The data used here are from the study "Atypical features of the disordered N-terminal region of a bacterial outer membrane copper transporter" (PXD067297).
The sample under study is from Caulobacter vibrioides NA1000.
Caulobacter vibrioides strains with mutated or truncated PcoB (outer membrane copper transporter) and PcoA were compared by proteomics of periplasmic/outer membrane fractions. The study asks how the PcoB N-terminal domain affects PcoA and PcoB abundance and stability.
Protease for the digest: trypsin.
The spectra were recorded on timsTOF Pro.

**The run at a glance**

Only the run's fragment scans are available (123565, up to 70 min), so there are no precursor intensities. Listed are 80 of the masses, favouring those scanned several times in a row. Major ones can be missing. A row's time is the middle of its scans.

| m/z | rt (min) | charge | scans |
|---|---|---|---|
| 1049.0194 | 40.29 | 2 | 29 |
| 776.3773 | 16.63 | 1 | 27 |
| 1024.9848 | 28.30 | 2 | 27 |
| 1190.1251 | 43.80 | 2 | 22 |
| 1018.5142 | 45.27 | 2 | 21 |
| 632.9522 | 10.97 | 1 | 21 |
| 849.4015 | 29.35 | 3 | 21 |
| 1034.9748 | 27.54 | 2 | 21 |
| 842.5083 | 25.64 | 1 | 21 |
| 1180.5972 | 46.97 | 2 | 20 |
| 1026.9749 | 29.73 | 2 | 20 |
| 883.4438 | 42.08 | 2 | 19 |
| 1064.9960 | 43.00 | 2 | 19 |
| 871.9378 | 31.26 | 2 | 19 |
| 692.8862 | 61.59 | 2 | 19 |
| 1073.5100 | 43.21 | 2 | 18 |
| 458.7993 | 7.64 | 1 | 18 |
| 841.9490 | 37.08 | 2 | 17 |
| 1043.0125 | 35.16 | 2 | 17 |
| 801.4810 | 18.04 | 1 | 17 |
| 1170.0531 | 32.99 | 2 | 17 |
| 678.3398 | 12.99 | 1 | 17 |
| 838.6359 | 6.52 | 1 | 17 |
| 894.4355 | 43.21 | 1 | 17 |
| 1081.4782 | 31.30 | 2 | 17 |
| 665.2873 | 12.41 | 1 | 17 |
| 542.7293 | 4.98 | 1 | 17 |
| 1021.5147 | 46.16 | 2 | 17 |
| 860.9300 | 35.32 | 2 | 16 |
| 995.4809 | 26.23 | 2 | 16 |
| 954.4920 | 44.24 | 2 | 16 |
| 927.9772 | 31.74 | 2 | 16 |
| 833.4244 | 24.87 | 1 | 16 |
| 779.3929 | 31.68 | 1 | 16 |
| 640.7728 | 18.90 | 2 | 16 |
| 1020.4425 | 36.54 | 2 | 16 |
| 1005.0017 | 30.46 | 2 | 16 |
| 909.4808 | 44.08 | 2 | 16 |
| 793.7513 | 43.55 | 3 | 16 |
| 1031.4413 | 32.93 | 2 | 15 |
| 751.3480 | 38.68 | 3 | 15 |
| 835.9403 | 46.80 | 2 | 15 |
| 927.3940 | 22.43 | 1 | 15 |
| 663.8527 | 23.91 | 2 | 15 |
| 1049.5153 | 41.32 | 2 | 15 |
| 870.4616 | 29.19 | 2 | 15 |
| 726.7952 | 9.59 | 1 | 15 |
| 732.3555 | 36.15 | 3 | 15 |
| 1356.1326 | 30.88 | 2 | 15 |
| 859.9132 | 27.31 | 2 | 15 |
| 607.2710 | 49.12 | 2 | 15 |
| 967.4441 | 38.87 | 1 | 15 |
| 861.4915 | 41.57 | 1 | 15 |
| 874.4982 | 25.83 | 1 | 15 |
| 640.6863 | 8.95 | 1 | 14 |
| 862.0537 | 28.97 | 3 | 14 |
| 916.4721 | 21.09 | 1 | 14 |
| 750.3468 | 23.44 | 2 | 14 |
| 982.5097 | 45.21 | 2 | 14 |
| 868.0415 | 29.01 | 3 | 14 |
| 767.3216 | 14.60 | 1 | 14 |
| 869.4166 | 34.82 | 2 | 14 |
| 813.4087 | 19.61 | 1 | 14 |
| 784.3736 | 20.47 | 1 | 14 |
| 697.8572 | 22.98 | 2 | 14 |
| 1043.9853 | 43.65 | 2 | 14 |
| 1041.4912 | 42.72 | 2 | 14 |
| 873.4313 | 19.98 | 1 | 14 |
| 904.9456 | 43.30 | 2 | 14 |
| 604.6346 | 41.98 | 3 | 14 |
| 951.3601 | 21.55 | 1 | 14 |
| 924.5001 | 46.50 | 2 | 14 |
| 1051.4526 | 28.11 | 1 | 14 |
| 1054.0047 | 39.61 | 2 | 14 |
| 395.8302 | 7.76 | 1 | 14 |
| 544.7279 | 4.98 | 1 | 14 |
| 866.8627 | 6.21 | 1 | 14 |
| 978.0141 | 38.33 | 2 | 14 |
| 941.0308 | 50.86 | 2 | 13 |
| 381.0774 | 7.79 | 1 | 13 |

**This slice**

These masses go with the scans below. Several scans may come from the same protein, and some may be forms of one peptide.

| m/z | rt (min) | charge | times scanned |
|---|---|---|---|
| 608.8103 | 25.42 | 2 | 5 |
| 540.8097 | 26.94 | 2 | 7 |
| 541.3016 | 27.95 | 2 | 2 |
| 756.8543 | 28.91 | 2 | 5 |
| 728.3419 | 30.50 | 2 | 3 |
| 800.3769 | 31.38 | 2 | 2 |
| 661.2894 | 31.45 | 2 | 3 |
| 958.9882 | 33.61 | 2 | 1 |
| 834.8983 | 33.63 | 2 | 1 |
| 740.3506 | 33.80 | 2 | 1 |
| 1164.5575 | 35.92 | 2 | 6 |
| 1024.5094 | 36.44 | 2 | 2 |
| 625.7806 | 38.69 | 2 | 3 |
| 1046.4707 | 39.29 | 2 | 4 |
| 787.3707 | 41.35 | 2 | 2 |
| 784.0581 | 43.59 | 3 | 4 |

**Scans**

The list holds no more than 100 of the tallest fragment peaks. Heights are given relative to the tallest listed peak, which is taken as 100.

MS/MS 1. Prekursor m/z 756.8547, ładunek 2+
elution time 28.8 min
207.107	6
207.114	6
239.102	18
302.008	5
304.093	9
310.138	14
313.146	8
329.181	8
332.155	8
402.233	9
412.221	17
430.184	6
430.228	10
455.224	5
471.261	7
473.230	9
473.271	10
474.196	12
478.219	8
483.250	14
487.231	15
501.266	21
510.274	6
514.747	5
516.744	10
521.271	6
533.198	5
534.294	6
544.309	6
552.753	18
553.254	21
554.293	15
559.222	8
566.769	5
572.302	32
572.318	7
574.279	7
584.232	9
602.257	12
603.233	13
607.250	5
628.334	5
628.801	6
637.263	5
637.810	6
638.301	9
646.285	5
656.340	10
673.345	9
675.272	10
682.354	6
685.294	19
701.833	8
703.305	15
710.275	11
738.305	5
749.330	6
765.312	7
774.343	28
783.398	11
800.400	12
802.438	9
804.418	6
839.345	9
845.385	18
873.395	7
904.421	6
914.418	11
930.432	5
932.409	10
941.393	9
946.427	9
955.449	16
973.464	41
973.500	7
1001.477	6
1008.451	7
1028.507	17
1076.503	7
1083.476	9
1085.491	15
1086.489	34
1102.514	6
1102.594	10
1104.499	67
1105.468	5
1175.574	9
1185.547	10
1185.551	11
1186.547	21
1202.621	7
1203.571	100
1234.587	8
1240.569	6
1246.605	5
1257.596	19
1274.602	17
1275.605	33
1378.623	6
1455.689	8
Interpretation: TATGVAATQDGMVAYG
Confidence: 99%
Lower-ranked matches: none found
Annotated peaks: 239.102 = y2 +YG, 310.138 = y3 +A, 941.393 = y9, 1083.476 = y11 +AA, 430.228 = b5, 501.266 = b6 +A, 572.302 = b7 +A, 673.345 = b8 +T, 973.464 = b11 +QDG, 1104.499 = b12 +M, 1203.571 = b13 +V, 1274.602 = b14 +A, 313.146 = b4-H2O, 412.221 = b5-H2O, 483.250 = b6-H2O, 554.293 = b7-H2O, 783.398 = b9-H2O, 955.449 = b11-H2O, 1086.489 = b12-H2O, 1185.551 = b13-H2O, 1186.547 = b13-NH3, 402.233 = a5, 473.271 = a6, 544.309 = a7, 1076.503 = a12, 1175.574 = a13, 1246.605 = a14, 304.093 = internal DGM, 329.181 = internal ATGV

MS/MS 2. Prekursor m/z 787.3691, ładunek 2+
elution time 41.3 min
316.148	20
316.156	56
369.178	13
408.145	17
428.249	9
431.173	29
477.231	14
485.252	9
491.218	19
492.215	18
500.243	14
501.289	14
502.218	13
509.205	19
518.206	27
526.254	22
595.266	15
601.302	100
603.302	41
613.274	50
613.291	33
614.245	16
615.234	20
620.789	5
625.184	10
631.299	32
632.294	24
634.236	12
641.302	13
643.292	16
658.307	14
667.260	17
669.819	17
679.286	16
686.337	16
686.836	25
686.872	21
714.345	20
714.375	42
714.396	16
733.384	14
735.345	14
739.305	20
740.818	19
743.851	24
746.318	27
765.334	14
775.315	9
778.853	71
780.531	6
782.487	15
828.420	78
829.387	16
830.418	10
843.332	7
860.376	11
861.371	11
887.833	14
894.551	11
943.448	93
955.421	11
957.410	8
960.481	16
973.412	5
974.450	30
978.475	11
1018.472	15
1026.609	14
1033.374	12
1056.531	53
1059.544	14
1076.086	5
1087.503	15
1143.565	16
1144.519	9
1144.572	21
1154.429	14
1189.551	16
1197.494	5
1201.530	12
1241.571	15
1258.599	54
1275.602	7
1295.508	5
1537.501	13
Interpretation: SDIDSLDNITN[-17.0265]DLR
Confidence: 70%
Lower-ranked matches: none found
Annotated peaks: 500.243 = y4, 601.302 = y5 +T, 714.375 = y6 +I, 828.420 = y7 +N, 943.448 = y8 +D, 1056.531 = y9 +L, 1143.565 = y10 +S, 1258.599 = y11 +D, 686.337 = y12^2+ +I, 743.851 = y13^2+ +D, 316.148 = b3 +SDI, 431.173 = b4 +D, 518.206 = b5 +S, 631.299 = b6 +L, 746.318 = b7 +D, 860.376 = b8 +N, 1241.571 = y11-NH3, 620.789 = y11-H2O^2+, 735.345 = y13-NH3^2+, 613.291 = b6-H2O, 843.332 = b8-NH3, 955.421 = b9-H2O, 778.853 = precursor-NH3^2+, 686.836 = y12^2+ isotope, 1144.572 = y10 isotope

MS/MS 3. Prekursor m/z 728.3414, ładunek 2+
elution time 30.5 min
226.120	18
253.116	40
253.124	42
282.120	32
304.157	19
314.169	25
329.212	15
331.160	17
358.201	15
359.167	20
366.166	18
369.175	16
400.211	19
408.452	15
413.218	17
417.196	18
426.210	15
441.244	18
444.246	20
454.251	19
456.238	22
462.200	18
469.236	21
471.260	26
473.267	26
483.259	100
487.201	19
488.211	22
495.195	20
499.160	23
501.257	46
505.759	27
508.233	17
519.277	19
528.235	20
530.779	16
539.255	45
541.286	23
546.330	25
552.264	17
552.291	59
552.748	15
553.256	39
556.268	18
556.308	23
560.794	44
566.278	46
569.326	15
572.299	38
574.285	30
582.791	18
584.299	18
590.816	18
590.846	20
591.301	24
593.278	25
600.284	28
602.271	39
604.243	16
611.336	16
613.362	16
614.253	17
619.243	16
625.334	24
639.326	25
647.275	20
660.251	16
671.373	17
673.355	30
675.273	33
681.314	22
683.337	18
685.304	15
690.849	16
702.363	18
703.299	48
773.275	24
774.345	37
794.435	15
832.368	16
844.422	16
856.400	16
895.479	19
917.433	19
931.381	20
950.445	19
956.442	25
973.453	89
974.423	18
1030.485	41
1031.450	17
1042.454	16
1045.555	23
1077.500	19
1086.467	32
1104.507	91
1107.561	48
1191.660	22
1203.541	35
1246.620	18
Compared with scan 1, this peptide measures about 57.03 Da lighter. The peaks in common include scan 1's b6, b7, b8, b11 and b12. Moved by the same mass: that scan's y3 to 253.116 (y2 here).
Interpretation: TATGVAATQDGMVAY
Confidence: 99%
Lower-ranked matches: none found
Annotated peaks: 253.116 = y2 +AY, 331.160 = b4, 501.257 = b6 +VA, 572.299 = b7 +A, 673.355 = b8 +T, 973.453 = b11 +QDG, 1104.507 = b12 +M, 1203.541 = b13 +V, 483.259 = b6-H2O, 956.442 = b11-NH3, 1086.467 = b12-H2O, 473.267 = a6

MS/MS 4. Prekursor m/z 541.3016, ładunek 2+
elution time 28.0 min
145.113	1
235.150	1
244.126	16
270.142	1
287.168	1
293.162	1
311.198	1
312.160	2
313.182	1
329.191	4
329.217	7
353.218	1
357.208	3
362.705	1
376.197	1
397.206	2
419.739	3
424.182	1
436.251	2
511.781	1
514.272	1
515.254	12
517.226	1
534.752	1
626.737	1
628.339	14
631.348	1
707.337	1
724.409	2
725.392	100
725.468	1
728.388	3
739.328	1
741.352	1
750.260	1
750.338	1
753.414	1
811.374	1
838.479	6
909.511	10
Interpretation: TAALPLGQ[+0.9840]PGR
Confidence: 95%
Lower-ranked matches: none found
Annotated peaks: 329.191 = y3 +PGR, 515.254 = y5 +GQ[+0.9840], 628.339 = y6 +L, 725.392 = y7 +P, 838.479 = y8 +L, 419.739 = y8^2+, 909.511 = y9 +A, 244.126 = b3 +TAA, 357.208 = b4 +L, 753.414 = b8, 312.160 = y3-NH3, 436.251 = b5-H2O, 329.217 = a4, 353.218 = internal AALP, 397.206 = internal PLGQ[+0.9840]

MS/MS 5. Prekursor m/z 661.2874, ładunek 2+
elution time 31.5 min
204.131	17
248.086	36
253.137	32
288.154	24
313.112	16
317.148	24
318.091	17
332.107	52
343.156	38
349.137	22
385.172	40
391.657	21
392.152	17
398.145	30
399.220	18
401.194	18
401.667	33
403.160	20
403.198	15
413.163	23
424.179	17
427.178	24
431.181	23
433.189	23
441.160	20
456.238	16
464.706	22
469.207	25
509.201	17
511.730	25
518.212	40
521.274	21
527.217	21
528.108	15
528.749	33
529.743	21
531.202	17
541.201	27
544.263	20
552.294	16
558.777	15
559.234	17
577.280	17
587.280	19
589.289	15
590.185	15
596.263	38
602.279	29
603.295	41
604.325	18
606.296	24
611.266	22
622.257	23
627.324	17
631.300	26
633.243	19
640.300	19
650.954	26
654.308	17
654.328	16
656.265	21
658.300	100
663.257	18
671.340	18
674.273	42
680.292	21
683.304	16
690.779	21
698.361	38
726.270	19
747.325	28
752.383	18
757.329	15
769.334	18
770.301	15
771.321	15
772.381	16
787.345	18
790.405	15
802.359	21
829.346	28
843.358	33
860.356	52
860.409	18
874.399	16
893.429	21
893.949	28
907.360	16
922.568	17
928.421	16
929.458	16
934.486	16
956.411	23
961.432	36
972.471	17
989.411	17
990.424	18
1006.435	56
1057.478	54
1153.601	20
Interpretation: SDIDSLDNITND
Confidence: 99%
Lower-ranked matches: none found
Annotated peaks: 248.086 = y2 +ND, 349.137 = y3 +T, 1006.435 = y9, 431.181 = b4, 518.212 = b5 +S, 631.300 = b6 +L, 860.356 = b8 +DN, 332.107 = y3-NH3, 559.234 = y5-NH3, 674.273 = y6-NH3, 787.345 = y7-NH3, 989.411 = y9-NH3, 413.163 = b4-H2O, 956.411 = b9-NH3, 1057.478 = b10-NH3, 288.154 = a3

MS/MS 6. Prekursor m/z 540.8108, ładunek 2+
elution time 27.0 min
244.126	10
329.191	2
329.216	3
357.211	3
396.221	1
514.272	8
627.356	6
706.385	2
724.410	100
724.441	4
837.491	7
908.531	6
Relative to scan 4, this peptide measures about 0.98 Da lighter. The peaks in common include that scan's b3, b4 and y3. Shifted by that mass: scan 4's y5 to 514.272, y6 to 627.356, y7 to 724.410, y8 to 837.491, y9 to 908.531.
Interpretation: TAALPLGQPGR
Confidence: 99%
Lower-ranked matches: none found
Annotated peaks: 329.191 = y3 +PGR, 514.272 = y5 +GQ, 627.356 = y6 +L, 724.410 = y7 +P, 837.491 = y8 +L, 908.531 = y9 +A, 244.126 = b3 +TAA, 357.211 = b4 +L, 329.216 = a4, 396.221 = internal PLGQ

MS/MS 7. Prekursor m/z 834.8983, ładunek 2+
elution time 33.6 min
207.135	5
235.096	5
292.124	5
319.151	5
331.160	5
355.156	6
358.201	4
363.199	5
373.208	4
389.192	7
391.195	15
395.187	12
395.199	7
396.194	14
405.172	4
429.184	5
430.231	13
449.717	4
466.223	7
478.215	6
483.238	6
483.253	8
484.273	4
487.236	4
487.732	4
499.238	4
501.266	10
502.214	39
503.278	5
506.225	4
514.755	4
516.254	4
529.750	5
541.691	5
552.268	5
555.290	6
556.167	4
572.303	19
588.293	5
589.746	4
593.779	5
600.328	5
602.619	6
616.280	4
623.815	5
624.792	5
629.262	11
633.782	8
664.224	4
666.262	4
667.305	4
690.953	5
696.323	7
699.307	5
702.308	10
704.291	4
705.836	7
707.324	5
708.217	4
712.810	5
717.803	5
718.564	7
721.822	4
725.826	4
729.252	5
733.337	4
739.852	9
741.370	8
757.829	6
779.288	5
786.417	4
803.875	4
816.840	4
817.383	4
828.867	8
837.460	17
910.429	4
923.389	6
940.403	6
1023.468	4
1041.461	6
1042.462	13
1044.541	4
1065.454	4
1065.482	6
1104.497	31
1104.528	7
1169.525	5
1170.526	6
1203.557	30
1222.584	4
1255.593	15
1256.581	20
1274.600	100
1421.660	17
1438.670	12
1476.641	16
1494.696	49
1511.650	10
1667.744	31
Relative to scan 1, the neutral mass is about 156.09 Da heavier. The peaks in common include scan 1's b5, b6, b7, b12, b13 and b14. Moved by the same mass: scan 1's y2 to 395.187 (y4 here), y3 to 466.223 (y5 here).
Interpretation: TATGVAATQDGMVAYGVG
Confidence: 90%
Lower-ranked matches: none found
Annotated peaks: 395.187 = y4, 466.223 = y5 +A, 331.160 = b4, 430.231 = b5 +V, 501.266 = b6 +A, 572.303 = b7 +A, 1104.497 = b12, 1203.557 = b13 +V, 1274.600 = b14 +A, 1494.696 = b16 +YG, 483.253 = b6-H2O, 1256.581 = b14-H2O, 391.195 = internal VAYG

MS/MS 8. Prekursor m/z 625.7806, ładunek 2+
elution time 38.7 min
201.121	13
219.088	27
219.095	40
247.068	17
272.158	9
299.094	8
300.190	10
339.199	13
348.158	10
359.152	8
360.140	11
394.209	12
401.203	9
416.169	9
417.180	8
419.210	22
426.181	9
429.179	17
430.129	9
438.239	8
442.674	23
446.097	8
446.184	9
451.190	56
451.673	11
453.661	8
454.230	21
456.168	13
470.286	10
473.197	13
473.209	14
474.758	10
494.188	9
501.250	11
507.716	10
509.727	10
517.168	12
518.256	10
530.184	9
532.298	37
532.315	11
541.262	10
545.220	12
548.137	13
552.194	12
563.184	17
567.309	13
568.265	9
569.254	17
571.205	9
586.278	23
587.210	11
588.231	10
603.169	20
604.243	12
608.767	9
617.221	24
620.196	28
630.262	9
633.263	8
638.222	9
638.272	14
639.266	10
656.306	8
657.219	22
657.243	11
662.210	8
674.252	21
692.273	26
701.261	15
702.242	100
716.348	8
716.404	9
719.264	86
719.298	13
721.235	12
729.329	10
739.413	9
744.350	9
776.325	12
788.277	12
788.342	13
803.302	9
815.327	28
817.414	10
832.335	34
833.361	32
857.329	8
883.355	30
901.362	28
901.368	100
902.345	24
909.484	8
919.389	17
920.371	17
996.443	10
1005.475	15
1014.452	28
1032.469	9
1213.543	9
Interpretation: DMNSDGVISLAE
Confidence: 99%
Lower-ranked matches: none found
Annotated peaks: 219.095 = y2 +AE, 419.210 = y4 +SL, 532.298 = y5 +I, 563.184 = b5, 620.196 = b6 +G, 719.264 = b7 +V, 832.335 = b8 +I, 919.389 = b9 +S, 1032.469 = b10 +L, 401.203 = y4-H2O, 603.169 = b6-NH3, 701.261 = b7-H2O, 702.242 = b7-NH3, 815.327 = b8-NH3, 901.368 = b9-H2O, 902.345 = b9-NH3, 1014.452 = b10-H2O, 272.158 = internal SLA, 300.190 = internal VIS, 359.152 = internal SDGV

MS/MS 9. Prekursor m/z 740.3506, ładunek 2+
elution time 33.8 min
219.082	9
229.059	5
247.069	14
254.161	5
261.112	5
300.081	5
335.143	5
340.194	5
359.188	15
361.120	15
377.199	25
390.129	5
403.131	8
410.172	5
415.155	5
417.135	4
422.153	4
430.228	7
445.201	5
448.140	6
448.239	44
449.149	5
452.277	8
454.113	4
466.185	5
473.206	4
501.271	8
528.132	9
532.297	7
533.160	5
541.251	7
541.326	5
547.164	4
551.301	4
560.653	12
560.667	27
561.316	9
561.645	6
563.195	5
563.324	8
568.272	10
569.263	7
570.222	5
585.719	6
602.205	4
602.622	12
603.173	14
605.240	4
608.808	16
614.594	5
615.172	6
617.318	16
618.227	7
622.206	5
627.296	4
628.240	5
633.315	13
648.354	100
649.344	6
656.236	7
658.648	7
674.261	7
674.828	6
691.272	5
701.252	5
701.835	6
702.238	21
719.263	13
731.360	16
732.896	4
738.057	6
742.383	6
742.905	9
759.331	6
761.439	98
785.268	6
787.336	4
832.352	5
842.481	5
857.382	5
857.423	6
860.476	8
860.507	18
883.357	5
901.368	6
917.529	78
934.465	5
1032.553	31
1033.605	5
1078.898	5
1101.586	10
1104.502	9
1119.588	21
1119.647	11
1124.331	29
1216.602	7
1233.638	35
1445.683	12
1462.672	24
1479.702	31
Against scan 8, the neutral mass is about 229.14 Da heavier. Recurring here: that scan's b7 and b8. Shifted by that mass: that scan's y2 to 448.239 (y4 here), y4 to 648.354 (y6 here), y5 to 761.439 (y7 here).
Interpretation: DMNSDGVISLAETK
Confidence: 99%
Lower-ranked matches: none found
Annotated peaks: 377.199 = y3 +ETK, 448.239 = y4 +A, 561.316 = y5 +L, 648.354 = y6 +S, 761.439 = y7 +I, 860.507 = y8 +V, 917.529 = y9 +G, 1032.553 = y10 +D, 1119.588 = y11 +S, 1233.638 = y12 +N, 617.318 = y12^2+, 361.120 = b3 +DMN, 719.263 = b7, 832.352 = b8 +I, 359.188 = y3-H2O, 430.228 = y4-H2O, 1101.586 = y11-H2O, 1216.602 = y12-NH3, 608.808 = y12-NH3^2+, 603.173 = b6-NH3, 701.252 = b7-H2O, 702.238 = b7-NH3, 901.368 = b9-H2O, 219.082 = a2, 691.272 = a7, 1479.702 = precursor

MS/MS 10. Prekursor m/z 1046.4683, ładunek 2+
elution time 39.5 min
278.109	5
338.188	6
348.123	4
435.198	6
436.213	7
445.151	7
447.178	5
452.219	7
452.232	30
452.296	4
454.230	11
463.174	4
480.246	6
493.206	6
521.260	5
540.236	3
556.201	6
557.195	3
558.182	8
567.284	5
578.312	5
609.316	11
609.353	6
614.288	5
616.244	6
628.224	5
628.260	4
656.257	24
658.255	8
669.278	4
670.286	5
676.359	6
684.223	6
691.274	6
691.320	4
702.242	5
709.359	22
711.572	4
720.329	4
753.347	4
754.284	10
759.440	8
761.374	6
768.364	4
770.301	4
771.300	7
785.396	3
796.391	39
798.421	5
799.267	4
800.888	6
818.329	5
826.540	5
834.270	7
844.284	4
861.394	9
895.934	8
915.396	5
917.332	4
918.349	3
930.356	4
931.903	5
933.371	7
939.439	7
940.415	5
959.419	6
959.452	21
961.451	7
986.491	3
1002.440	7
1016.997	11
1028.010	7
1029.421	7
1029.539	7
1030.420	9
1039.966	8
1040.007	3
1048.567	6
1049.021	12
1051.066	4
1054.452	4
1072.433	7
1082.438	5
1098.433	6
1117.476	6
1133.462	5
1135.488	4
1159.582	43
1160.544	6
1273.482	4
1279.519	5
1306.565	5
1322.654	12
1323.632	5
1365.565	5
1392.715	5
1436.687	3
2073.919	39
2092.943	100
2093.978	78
Interpretation: VDYDYNYLSYSTGVNYR
Confidence: 99%
Lower-ranked matches: none found
Annotated peaks: 338.188 = y2 +YR, 452.219 = y3 +N, 709.359 = y6 +TGV, 796.391 = y7 +S, 959.452 = y8 +Y, 1159.582 = y10 +LS, 1322.654 = y11 +Y, 1436.687 = y12 +N, 939.439 = y15^2+ +YDY, 656.257 = b5, 770.301 = b6 +N, 933.371 = b7 +Y, 1133.462 = b9 +LS, 435.198 = y3-NH3, 1029.421 = b8-NH3, 1279.519 = b10-NH3, 1365.565 = b11-H2O, 628.260 = a5, 556.201 = internal YDYN

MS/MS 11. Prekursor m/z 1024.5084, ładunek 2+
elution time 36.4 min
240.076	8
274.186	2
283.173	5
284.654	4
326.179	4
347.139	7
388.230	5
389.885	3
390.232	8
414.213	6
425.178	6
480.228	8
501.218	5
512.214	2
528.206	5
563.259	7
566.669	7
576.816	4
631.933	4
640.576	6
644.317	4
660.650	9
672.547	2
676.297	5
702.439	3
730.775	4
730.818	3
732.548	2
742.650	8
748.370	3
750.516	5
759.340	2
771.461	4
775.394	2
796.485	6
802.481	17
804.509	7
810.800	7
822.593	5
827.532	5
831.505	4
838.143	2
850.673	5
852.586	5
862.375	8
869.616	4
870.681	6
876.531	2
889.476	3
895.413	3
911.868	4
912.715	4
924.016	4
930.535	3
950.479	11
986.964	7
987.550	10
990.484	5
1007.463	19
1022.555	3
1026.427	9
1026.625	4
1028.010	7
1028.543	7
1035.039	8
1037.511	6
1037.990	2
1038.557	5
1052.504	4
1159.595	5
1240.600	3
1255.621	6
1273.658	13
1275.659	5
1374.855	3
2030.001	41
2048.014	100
Interpretation: MNTLTDVNGDGQTSLINVR
Confidence: 99%
Lower-ranked matches: none found
Annotated peaks: 274.186 = y2 +VR, 388.230 = y3 +N, 802.481 = y7, 930.535 = y8 +Q, 987.550 = y9 +G, 1159.595 = y11 +GD, 1273.658 = y12 +N, 347.139 = b3 +MNT, 676.297 = b6 +LTD, 1255.621 = y12-H2O, 950.479 = y18-NH3^2+, 2048.014 = precursor

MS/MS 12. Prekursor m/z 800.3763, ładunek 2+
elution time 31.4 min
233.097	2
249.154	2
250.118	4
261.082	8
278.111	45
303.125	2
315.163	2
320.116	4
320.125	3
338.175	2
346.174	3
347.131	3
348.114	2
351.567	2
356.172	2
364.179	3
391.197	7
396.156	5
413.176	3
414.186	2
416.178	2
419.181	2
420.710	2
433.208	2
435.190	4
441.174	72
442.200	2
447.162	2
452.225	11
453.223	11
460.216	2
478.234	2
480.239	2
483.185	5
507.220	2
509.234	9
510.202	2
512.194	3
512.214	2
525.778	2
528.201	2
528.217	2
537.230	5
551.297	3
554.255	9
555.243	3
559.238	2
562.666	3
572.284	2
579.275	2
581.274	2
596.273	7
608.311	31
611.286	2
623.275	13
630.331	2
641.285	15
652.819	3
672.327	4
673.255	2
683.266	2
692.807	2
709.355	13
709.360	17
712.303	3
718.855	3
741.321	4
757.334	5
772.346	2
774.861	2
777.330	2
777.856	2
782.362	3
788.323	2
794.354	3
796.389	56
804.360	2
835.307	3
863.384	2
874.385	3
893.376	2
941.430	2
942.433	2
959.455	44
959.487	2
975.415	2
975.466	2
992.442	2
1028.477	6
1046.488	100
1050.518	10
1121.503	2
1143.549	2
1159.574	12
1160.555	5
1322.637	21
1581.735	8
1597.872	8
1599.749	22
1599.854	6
Relative to scan 10, this peptide measures about 492.18 Da lighter. The peaks in common include that scan's y3, y6, y7, y8, y10 and y11. Moved by the same mass: scan 10's b6 to 278.111 (b2 here), b9 to 641.285 (b5 here).
Interpretation: YNYLSYSTGVNYR
Confidence: 99%
Lower-ranked matches: none found
Annotated peaks: 452.225 = y3 +NYR, 551.297 = y4 +V, 608.311 = y5 +G, 709.360 = y6 +T, 796.389 = y7 +S, 959.455 = y8 +Y, 480.239 = y8^2+, 1046.488 = y9 +S, 1159.574 = y10 +L, 1322.637 = y11 +Y, 718.855 = y12^2+ +N, 278.111 = b2 +YN, 441.174 = b3 +Y, 554.255 = b4 +L, 641.285 = b5 +S, 804.360 = b6 +Y, 992.442 = b8 +ST, 435.190 = y3-NH3, 346.174 = y6-H2O^2+, 941.430 = y8-H2O, 942.433 = y8-NH3, 1028.477 = y9-H2O, 652.819 = y11-H2O^2+, 261.082 = b2-NH3, 537.230 = b4-NH3, 623.275 = b5-H2O, 975.415 = b8-NH3, 250.118 = a2, 413.176 = a3, 1599.749 = precursor, 391.197 = internal NYL

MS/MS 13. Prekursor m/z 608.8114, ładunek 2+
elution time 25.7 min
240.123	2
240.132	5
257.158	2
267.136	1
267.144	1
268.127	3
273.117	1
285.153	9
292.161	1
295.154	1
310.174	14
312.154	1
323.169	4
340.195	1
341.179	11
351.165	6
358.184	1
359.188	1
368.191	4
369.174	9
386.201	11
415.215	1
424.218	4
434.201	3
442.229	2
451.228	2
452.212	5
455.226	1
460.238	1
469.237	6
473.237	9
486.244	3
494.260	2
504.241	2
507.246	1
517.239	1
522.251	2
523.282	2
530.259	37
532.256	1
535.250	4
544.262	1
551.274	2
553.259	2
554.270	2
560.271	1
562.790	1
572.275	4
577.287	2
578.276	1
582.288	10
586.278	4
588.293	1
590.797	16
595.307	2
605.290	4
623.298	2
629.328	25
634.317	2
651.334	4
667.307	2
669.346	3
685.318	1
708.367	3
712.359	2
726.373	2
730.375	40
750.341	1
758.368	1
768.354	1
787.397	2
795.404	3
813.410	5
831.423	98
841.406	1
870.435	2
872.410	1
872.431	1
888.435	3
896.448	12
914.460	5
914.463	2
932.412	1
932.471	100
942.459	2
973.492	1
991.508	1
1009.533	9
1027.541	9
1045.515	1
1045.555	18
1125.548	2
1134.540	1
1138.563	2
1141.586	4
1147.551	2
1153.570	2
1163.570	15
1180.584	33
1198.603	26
Interpretation: GNLTTTVGYYK
Confidence: 99%
Lower-ranked matches: none found
Annotated peaks: 310.174 = y2 +YK, 473.237 = y3 +Y, 530.259 = y4 +G, 629.328 = y5 +V, 730.375 = y6 +T, 831.423 = y7 +T, 932.471 = y8 +T, 1045.555 = y9 +L, 523.282 = y9^2+, 285.153 = b3 +GNL, 386.201 = b4 +T, 588.293 = b6 +TT, 455.226 = y3-H2O, 712.359 = y6-H2O, 813.410 = y7-H2O, 914.463 = y8-H2O, 1027.541 = y9-H2O, 1141.586 = y10-H2O, 267.144 = b3-H2O, 268.127 = b3-NH3, 368.191 = b4-H2O, 369.174 = b4-NH3, 469.237 = b5-H2O, 669.346 = b7-H2O, 726.373 = b8-H2O, 257.158 = a3

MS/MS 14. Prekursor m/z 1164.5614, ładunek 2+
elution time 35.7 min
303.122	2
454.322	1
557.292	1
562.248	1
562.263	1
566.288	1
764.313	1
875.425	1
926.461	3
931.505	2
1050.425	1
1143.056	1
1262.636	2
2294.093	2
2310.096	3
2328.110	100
Interpretation: TYDVTNSVDAPYASINYHIGK
Confidence: 60%
Lower-ranked matches: none found
Annotated peaks: 931.505 = y8, 1262.636 = y11 +PYA, 562.248 = b5-H2O, 764.313 = b7-NH3, 2328.110 = precursor

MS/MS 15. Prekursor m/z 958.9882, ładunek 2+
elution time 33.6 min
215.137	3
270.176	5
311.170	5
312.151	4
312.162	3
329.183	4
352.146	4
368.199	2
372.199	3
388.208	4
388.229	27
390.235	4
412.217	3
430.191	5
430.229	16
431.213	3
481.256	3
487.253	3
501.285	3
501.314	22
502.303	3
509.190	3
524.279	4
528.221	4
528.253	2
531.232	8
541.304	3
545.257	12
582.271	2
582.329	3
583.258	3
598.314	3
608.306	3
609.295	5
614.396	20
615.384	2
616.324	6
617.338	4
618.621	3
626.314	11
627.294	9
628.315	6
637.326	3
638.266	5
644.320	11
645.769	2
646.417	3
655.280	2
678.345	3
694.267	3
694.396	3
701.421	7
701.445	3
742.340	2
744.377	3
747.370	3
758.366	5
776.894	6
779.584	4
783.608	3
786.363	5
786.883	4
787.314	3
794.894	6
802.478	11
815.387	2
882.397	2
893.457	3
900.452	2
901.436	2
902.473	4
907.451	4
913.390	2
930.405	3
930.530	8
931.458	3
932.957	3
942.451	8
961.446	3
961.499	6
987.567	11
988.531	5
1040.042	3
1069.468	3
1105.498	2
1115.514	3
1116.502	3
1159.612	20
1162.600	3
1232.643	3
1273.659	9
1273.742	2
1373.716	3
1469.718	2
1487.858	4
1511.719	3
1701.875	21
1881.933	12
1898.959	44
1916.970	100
Relative to scan 11, this peptide measures about 131.04 Da lighter. The peaks in common include that scan's y3, y7, y8, y9, y11 and y12. Shifted by that mass: that scan's b6 to 545.257 (b5 here).
Interpretation: NTLTDVNGDGQTSLINVR
Confidence: 99%
Lower-ranked matches: none found
Annotated peaks: 388.229 = y3 +NVR, 501.314 = y4 +I, 614.396 = y5 +L, 701.421 = y6 +S, 802.478 = y7 +T, 930.530 = y8 +Q, 987.567 = y9 +G, 1159.612 = y11 +GD, 1273.659 = y12 +N, 637.326 = y12^2+, 744.377 = y14^2+ +DV, 794.894 = y15^2+ +T, 1701.875 = y16 +L, 329.183 = b3 +NTL, 430.229 = b4 +T, 545.257 = b5 +D, 644.320 = b6 +V, 758.366 = b7 +N, 815.387 = b8 +G, 930.405 = b9 +D, 1115.514 = b11 +GQ, 628.315 = y12-H2O^2+, 678.345 = y13-NH3^2+, 1469.718 = y14-H2O, 893.457 = y17-NH3^2+, 311.170 = b3-H2O, 312.151 = b3-NH3, 412.217 = b4-H2O, 528.221 = b5-NH3, 626.314 = b6-H2O, 627.294 = b6-NH3, 913.390 = b9-NH3, 1511.719 = b15-H2O, 1916.970 = precursor, 215.137 = internal TL, 430.191 = internal TDVN, 431.213 = internal TLTD

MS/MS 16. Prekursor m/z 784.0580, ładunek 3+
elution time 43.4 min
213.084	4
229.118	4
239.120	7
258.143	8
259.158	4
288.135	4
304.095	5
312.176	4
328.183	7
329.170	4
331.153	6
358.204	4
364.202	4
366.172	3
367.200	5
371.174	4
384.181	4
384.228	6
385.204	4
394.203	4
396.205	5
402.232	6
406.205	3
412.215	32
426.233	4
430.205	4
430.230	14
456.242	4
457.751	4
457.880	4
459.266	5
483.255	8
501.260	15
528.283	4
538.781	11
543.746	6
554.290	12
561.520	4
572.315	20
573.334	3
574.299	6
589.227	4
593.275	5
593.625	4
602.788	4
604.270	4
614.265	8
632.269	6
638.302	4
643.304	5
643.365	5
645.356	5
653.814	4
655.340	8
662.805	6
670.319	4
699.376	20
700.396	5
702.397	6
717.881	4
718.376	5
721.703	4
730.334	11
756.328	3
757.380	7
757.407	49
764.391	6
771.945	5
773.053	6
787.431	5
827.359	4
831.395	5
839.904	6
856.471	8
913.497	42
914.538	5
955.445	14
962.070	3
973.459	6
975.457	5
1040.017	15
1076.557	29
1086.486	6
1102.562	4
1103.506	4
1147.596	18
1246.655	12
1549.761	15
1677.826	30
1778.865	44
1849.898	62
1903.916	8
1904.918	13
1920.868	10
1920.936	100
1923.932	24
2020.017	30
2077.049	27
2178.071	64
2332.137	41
Compared with scan 7, the neutral mass is about 681.37 Da heavier. Shared peaks include scan 7's b5, b6 and b7. Shifted by that mass: that scan's y4 to 1076.557 (y10 here), y5 to 1147.596 (y11 here).
Interpretation: TATGVAATQDGMVAYGVGGALFHR
Confidence: 99%
Lower-ranked matches: none found
Annotated peaks: 312.176 = y2 +HR, 643.365 = y5 +ALF, 700.396 = y6 +G, 757.407 = y7 +G, 856.471 = y8 +V, 913.497 = y9 +G, 1076.557 = y10 +Y, 538.781 = y10^2+, 1147.596 = y11 +A, 574.299 = y11^2+, 1246.655 = y12 +V, 717.881 = y14^2+ +GM, 1549.761 = y15 +D, 1677.826 = y16 +Q, 1849.898 = y18 +AT, 1920.936 = y19 +A, 2020.017 = y20 +V, 2077.049 = y21 +G, 2178.071 = y22 +T, 430.230 = b5, 501.260 = b6 +A, 572.315 = b7 +A, 973.459 = b11, 1778.865 = b20, 1903.916 = y19-NH3, 412.215 = b5-H2O, 483.255 = b6-H2O, 554.290 = b7-H2O, 655.340 = b8-H2O, 955.445 = b11-H2O, 1086.486 = b12-H2O, 402.232 = a5, 258.143 = internal TGV, 288.135 = internal GMV, 304.095 = internal DGM, 1904.918 = y19-NH3 isotope

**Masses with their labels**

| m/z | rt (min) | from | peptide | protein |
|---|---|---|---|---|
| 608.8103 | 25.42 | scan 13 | GNLTTTVGYYK | TonB-dependent receptor (A0A0H3CB68) |
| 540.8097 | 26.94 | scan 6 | TAALPLGQPGR | TonB-dependent receptor (A0A0H3CB68) |
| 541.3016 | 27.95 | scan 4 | TAALPLGQ[+0.9840]PGR | TonB-dependent receptor (A0A0H3CB68) |
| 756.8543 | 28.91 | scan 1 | TATGVAATQDGMVAYG | TonB-dependent receptor (A0A0H3CB68) |
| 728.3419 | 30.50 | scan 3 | TATGVAATQDGMVAY | TonB-dependent receptor (A0A0H3CB68) |
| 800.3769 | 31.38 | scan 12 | YNYLSYSTGVNYR | TonB-dependent receptor (A0A0H3CB68) |
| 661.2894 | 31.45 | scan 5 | SDIDSLDNITND | TonB-dependent receptor (A0A0H3CB68) |
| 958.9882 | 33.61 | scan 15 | NTLTDVNGDGQTSLINVR | TonB-dependent receptor (A0A0H3CB68) |
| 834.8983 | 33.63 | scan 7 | TATGVAATQDGMVAYGVG | TonB-dependent receptor (A0A0H3CB68) |
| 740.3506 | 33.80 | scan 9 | DMNSDGVISLAETK | TonB-dependent receptor (A0A0H3CB68) |
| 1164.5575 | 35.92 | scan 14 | TYDVTNSVDAPYASINYHIGK (uncertain) | TonB-dependent receptor (A0A0H3CB68), if the peptide is right |
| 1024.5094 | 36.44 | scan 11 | MNTLTDVNGDGQTSLINVR | TonB-dependent receptor (A0A0H3CB68) |
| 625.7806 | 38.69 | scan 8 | DMNSDGVISLAE | TonB-dependent receptor (A0A0H3CB68) |
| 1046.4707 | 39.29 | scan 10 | VDYDYNYLSYSTGVNYR | TonB-dependent receptor (A0A0H3CB68) |
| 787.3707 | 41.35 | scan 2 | SDIDSLDNITN[-17.0265]DLR (uncertain) | TonB-dependent receptor (A0A0H3CB68), if the peptide is right |
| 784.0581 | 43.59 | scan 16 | TATGVAATQDGMVAYGVGGALFHR | TonB-dependent receptor (A0A0H3CB68) |

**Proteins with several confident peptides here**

- Scans 1, 3, 4, 5, 6, 7, 8, 9, 10, 11, 12, 13, 15 and 16: 13 peptides of TonB-dependent receptor (CCNA_03248, A0A0H3CB68). These scans cover residues 411-422, 434-444, 456-498 and 553-594 of its 837 residues. Scans 2 and 14 may belong here too.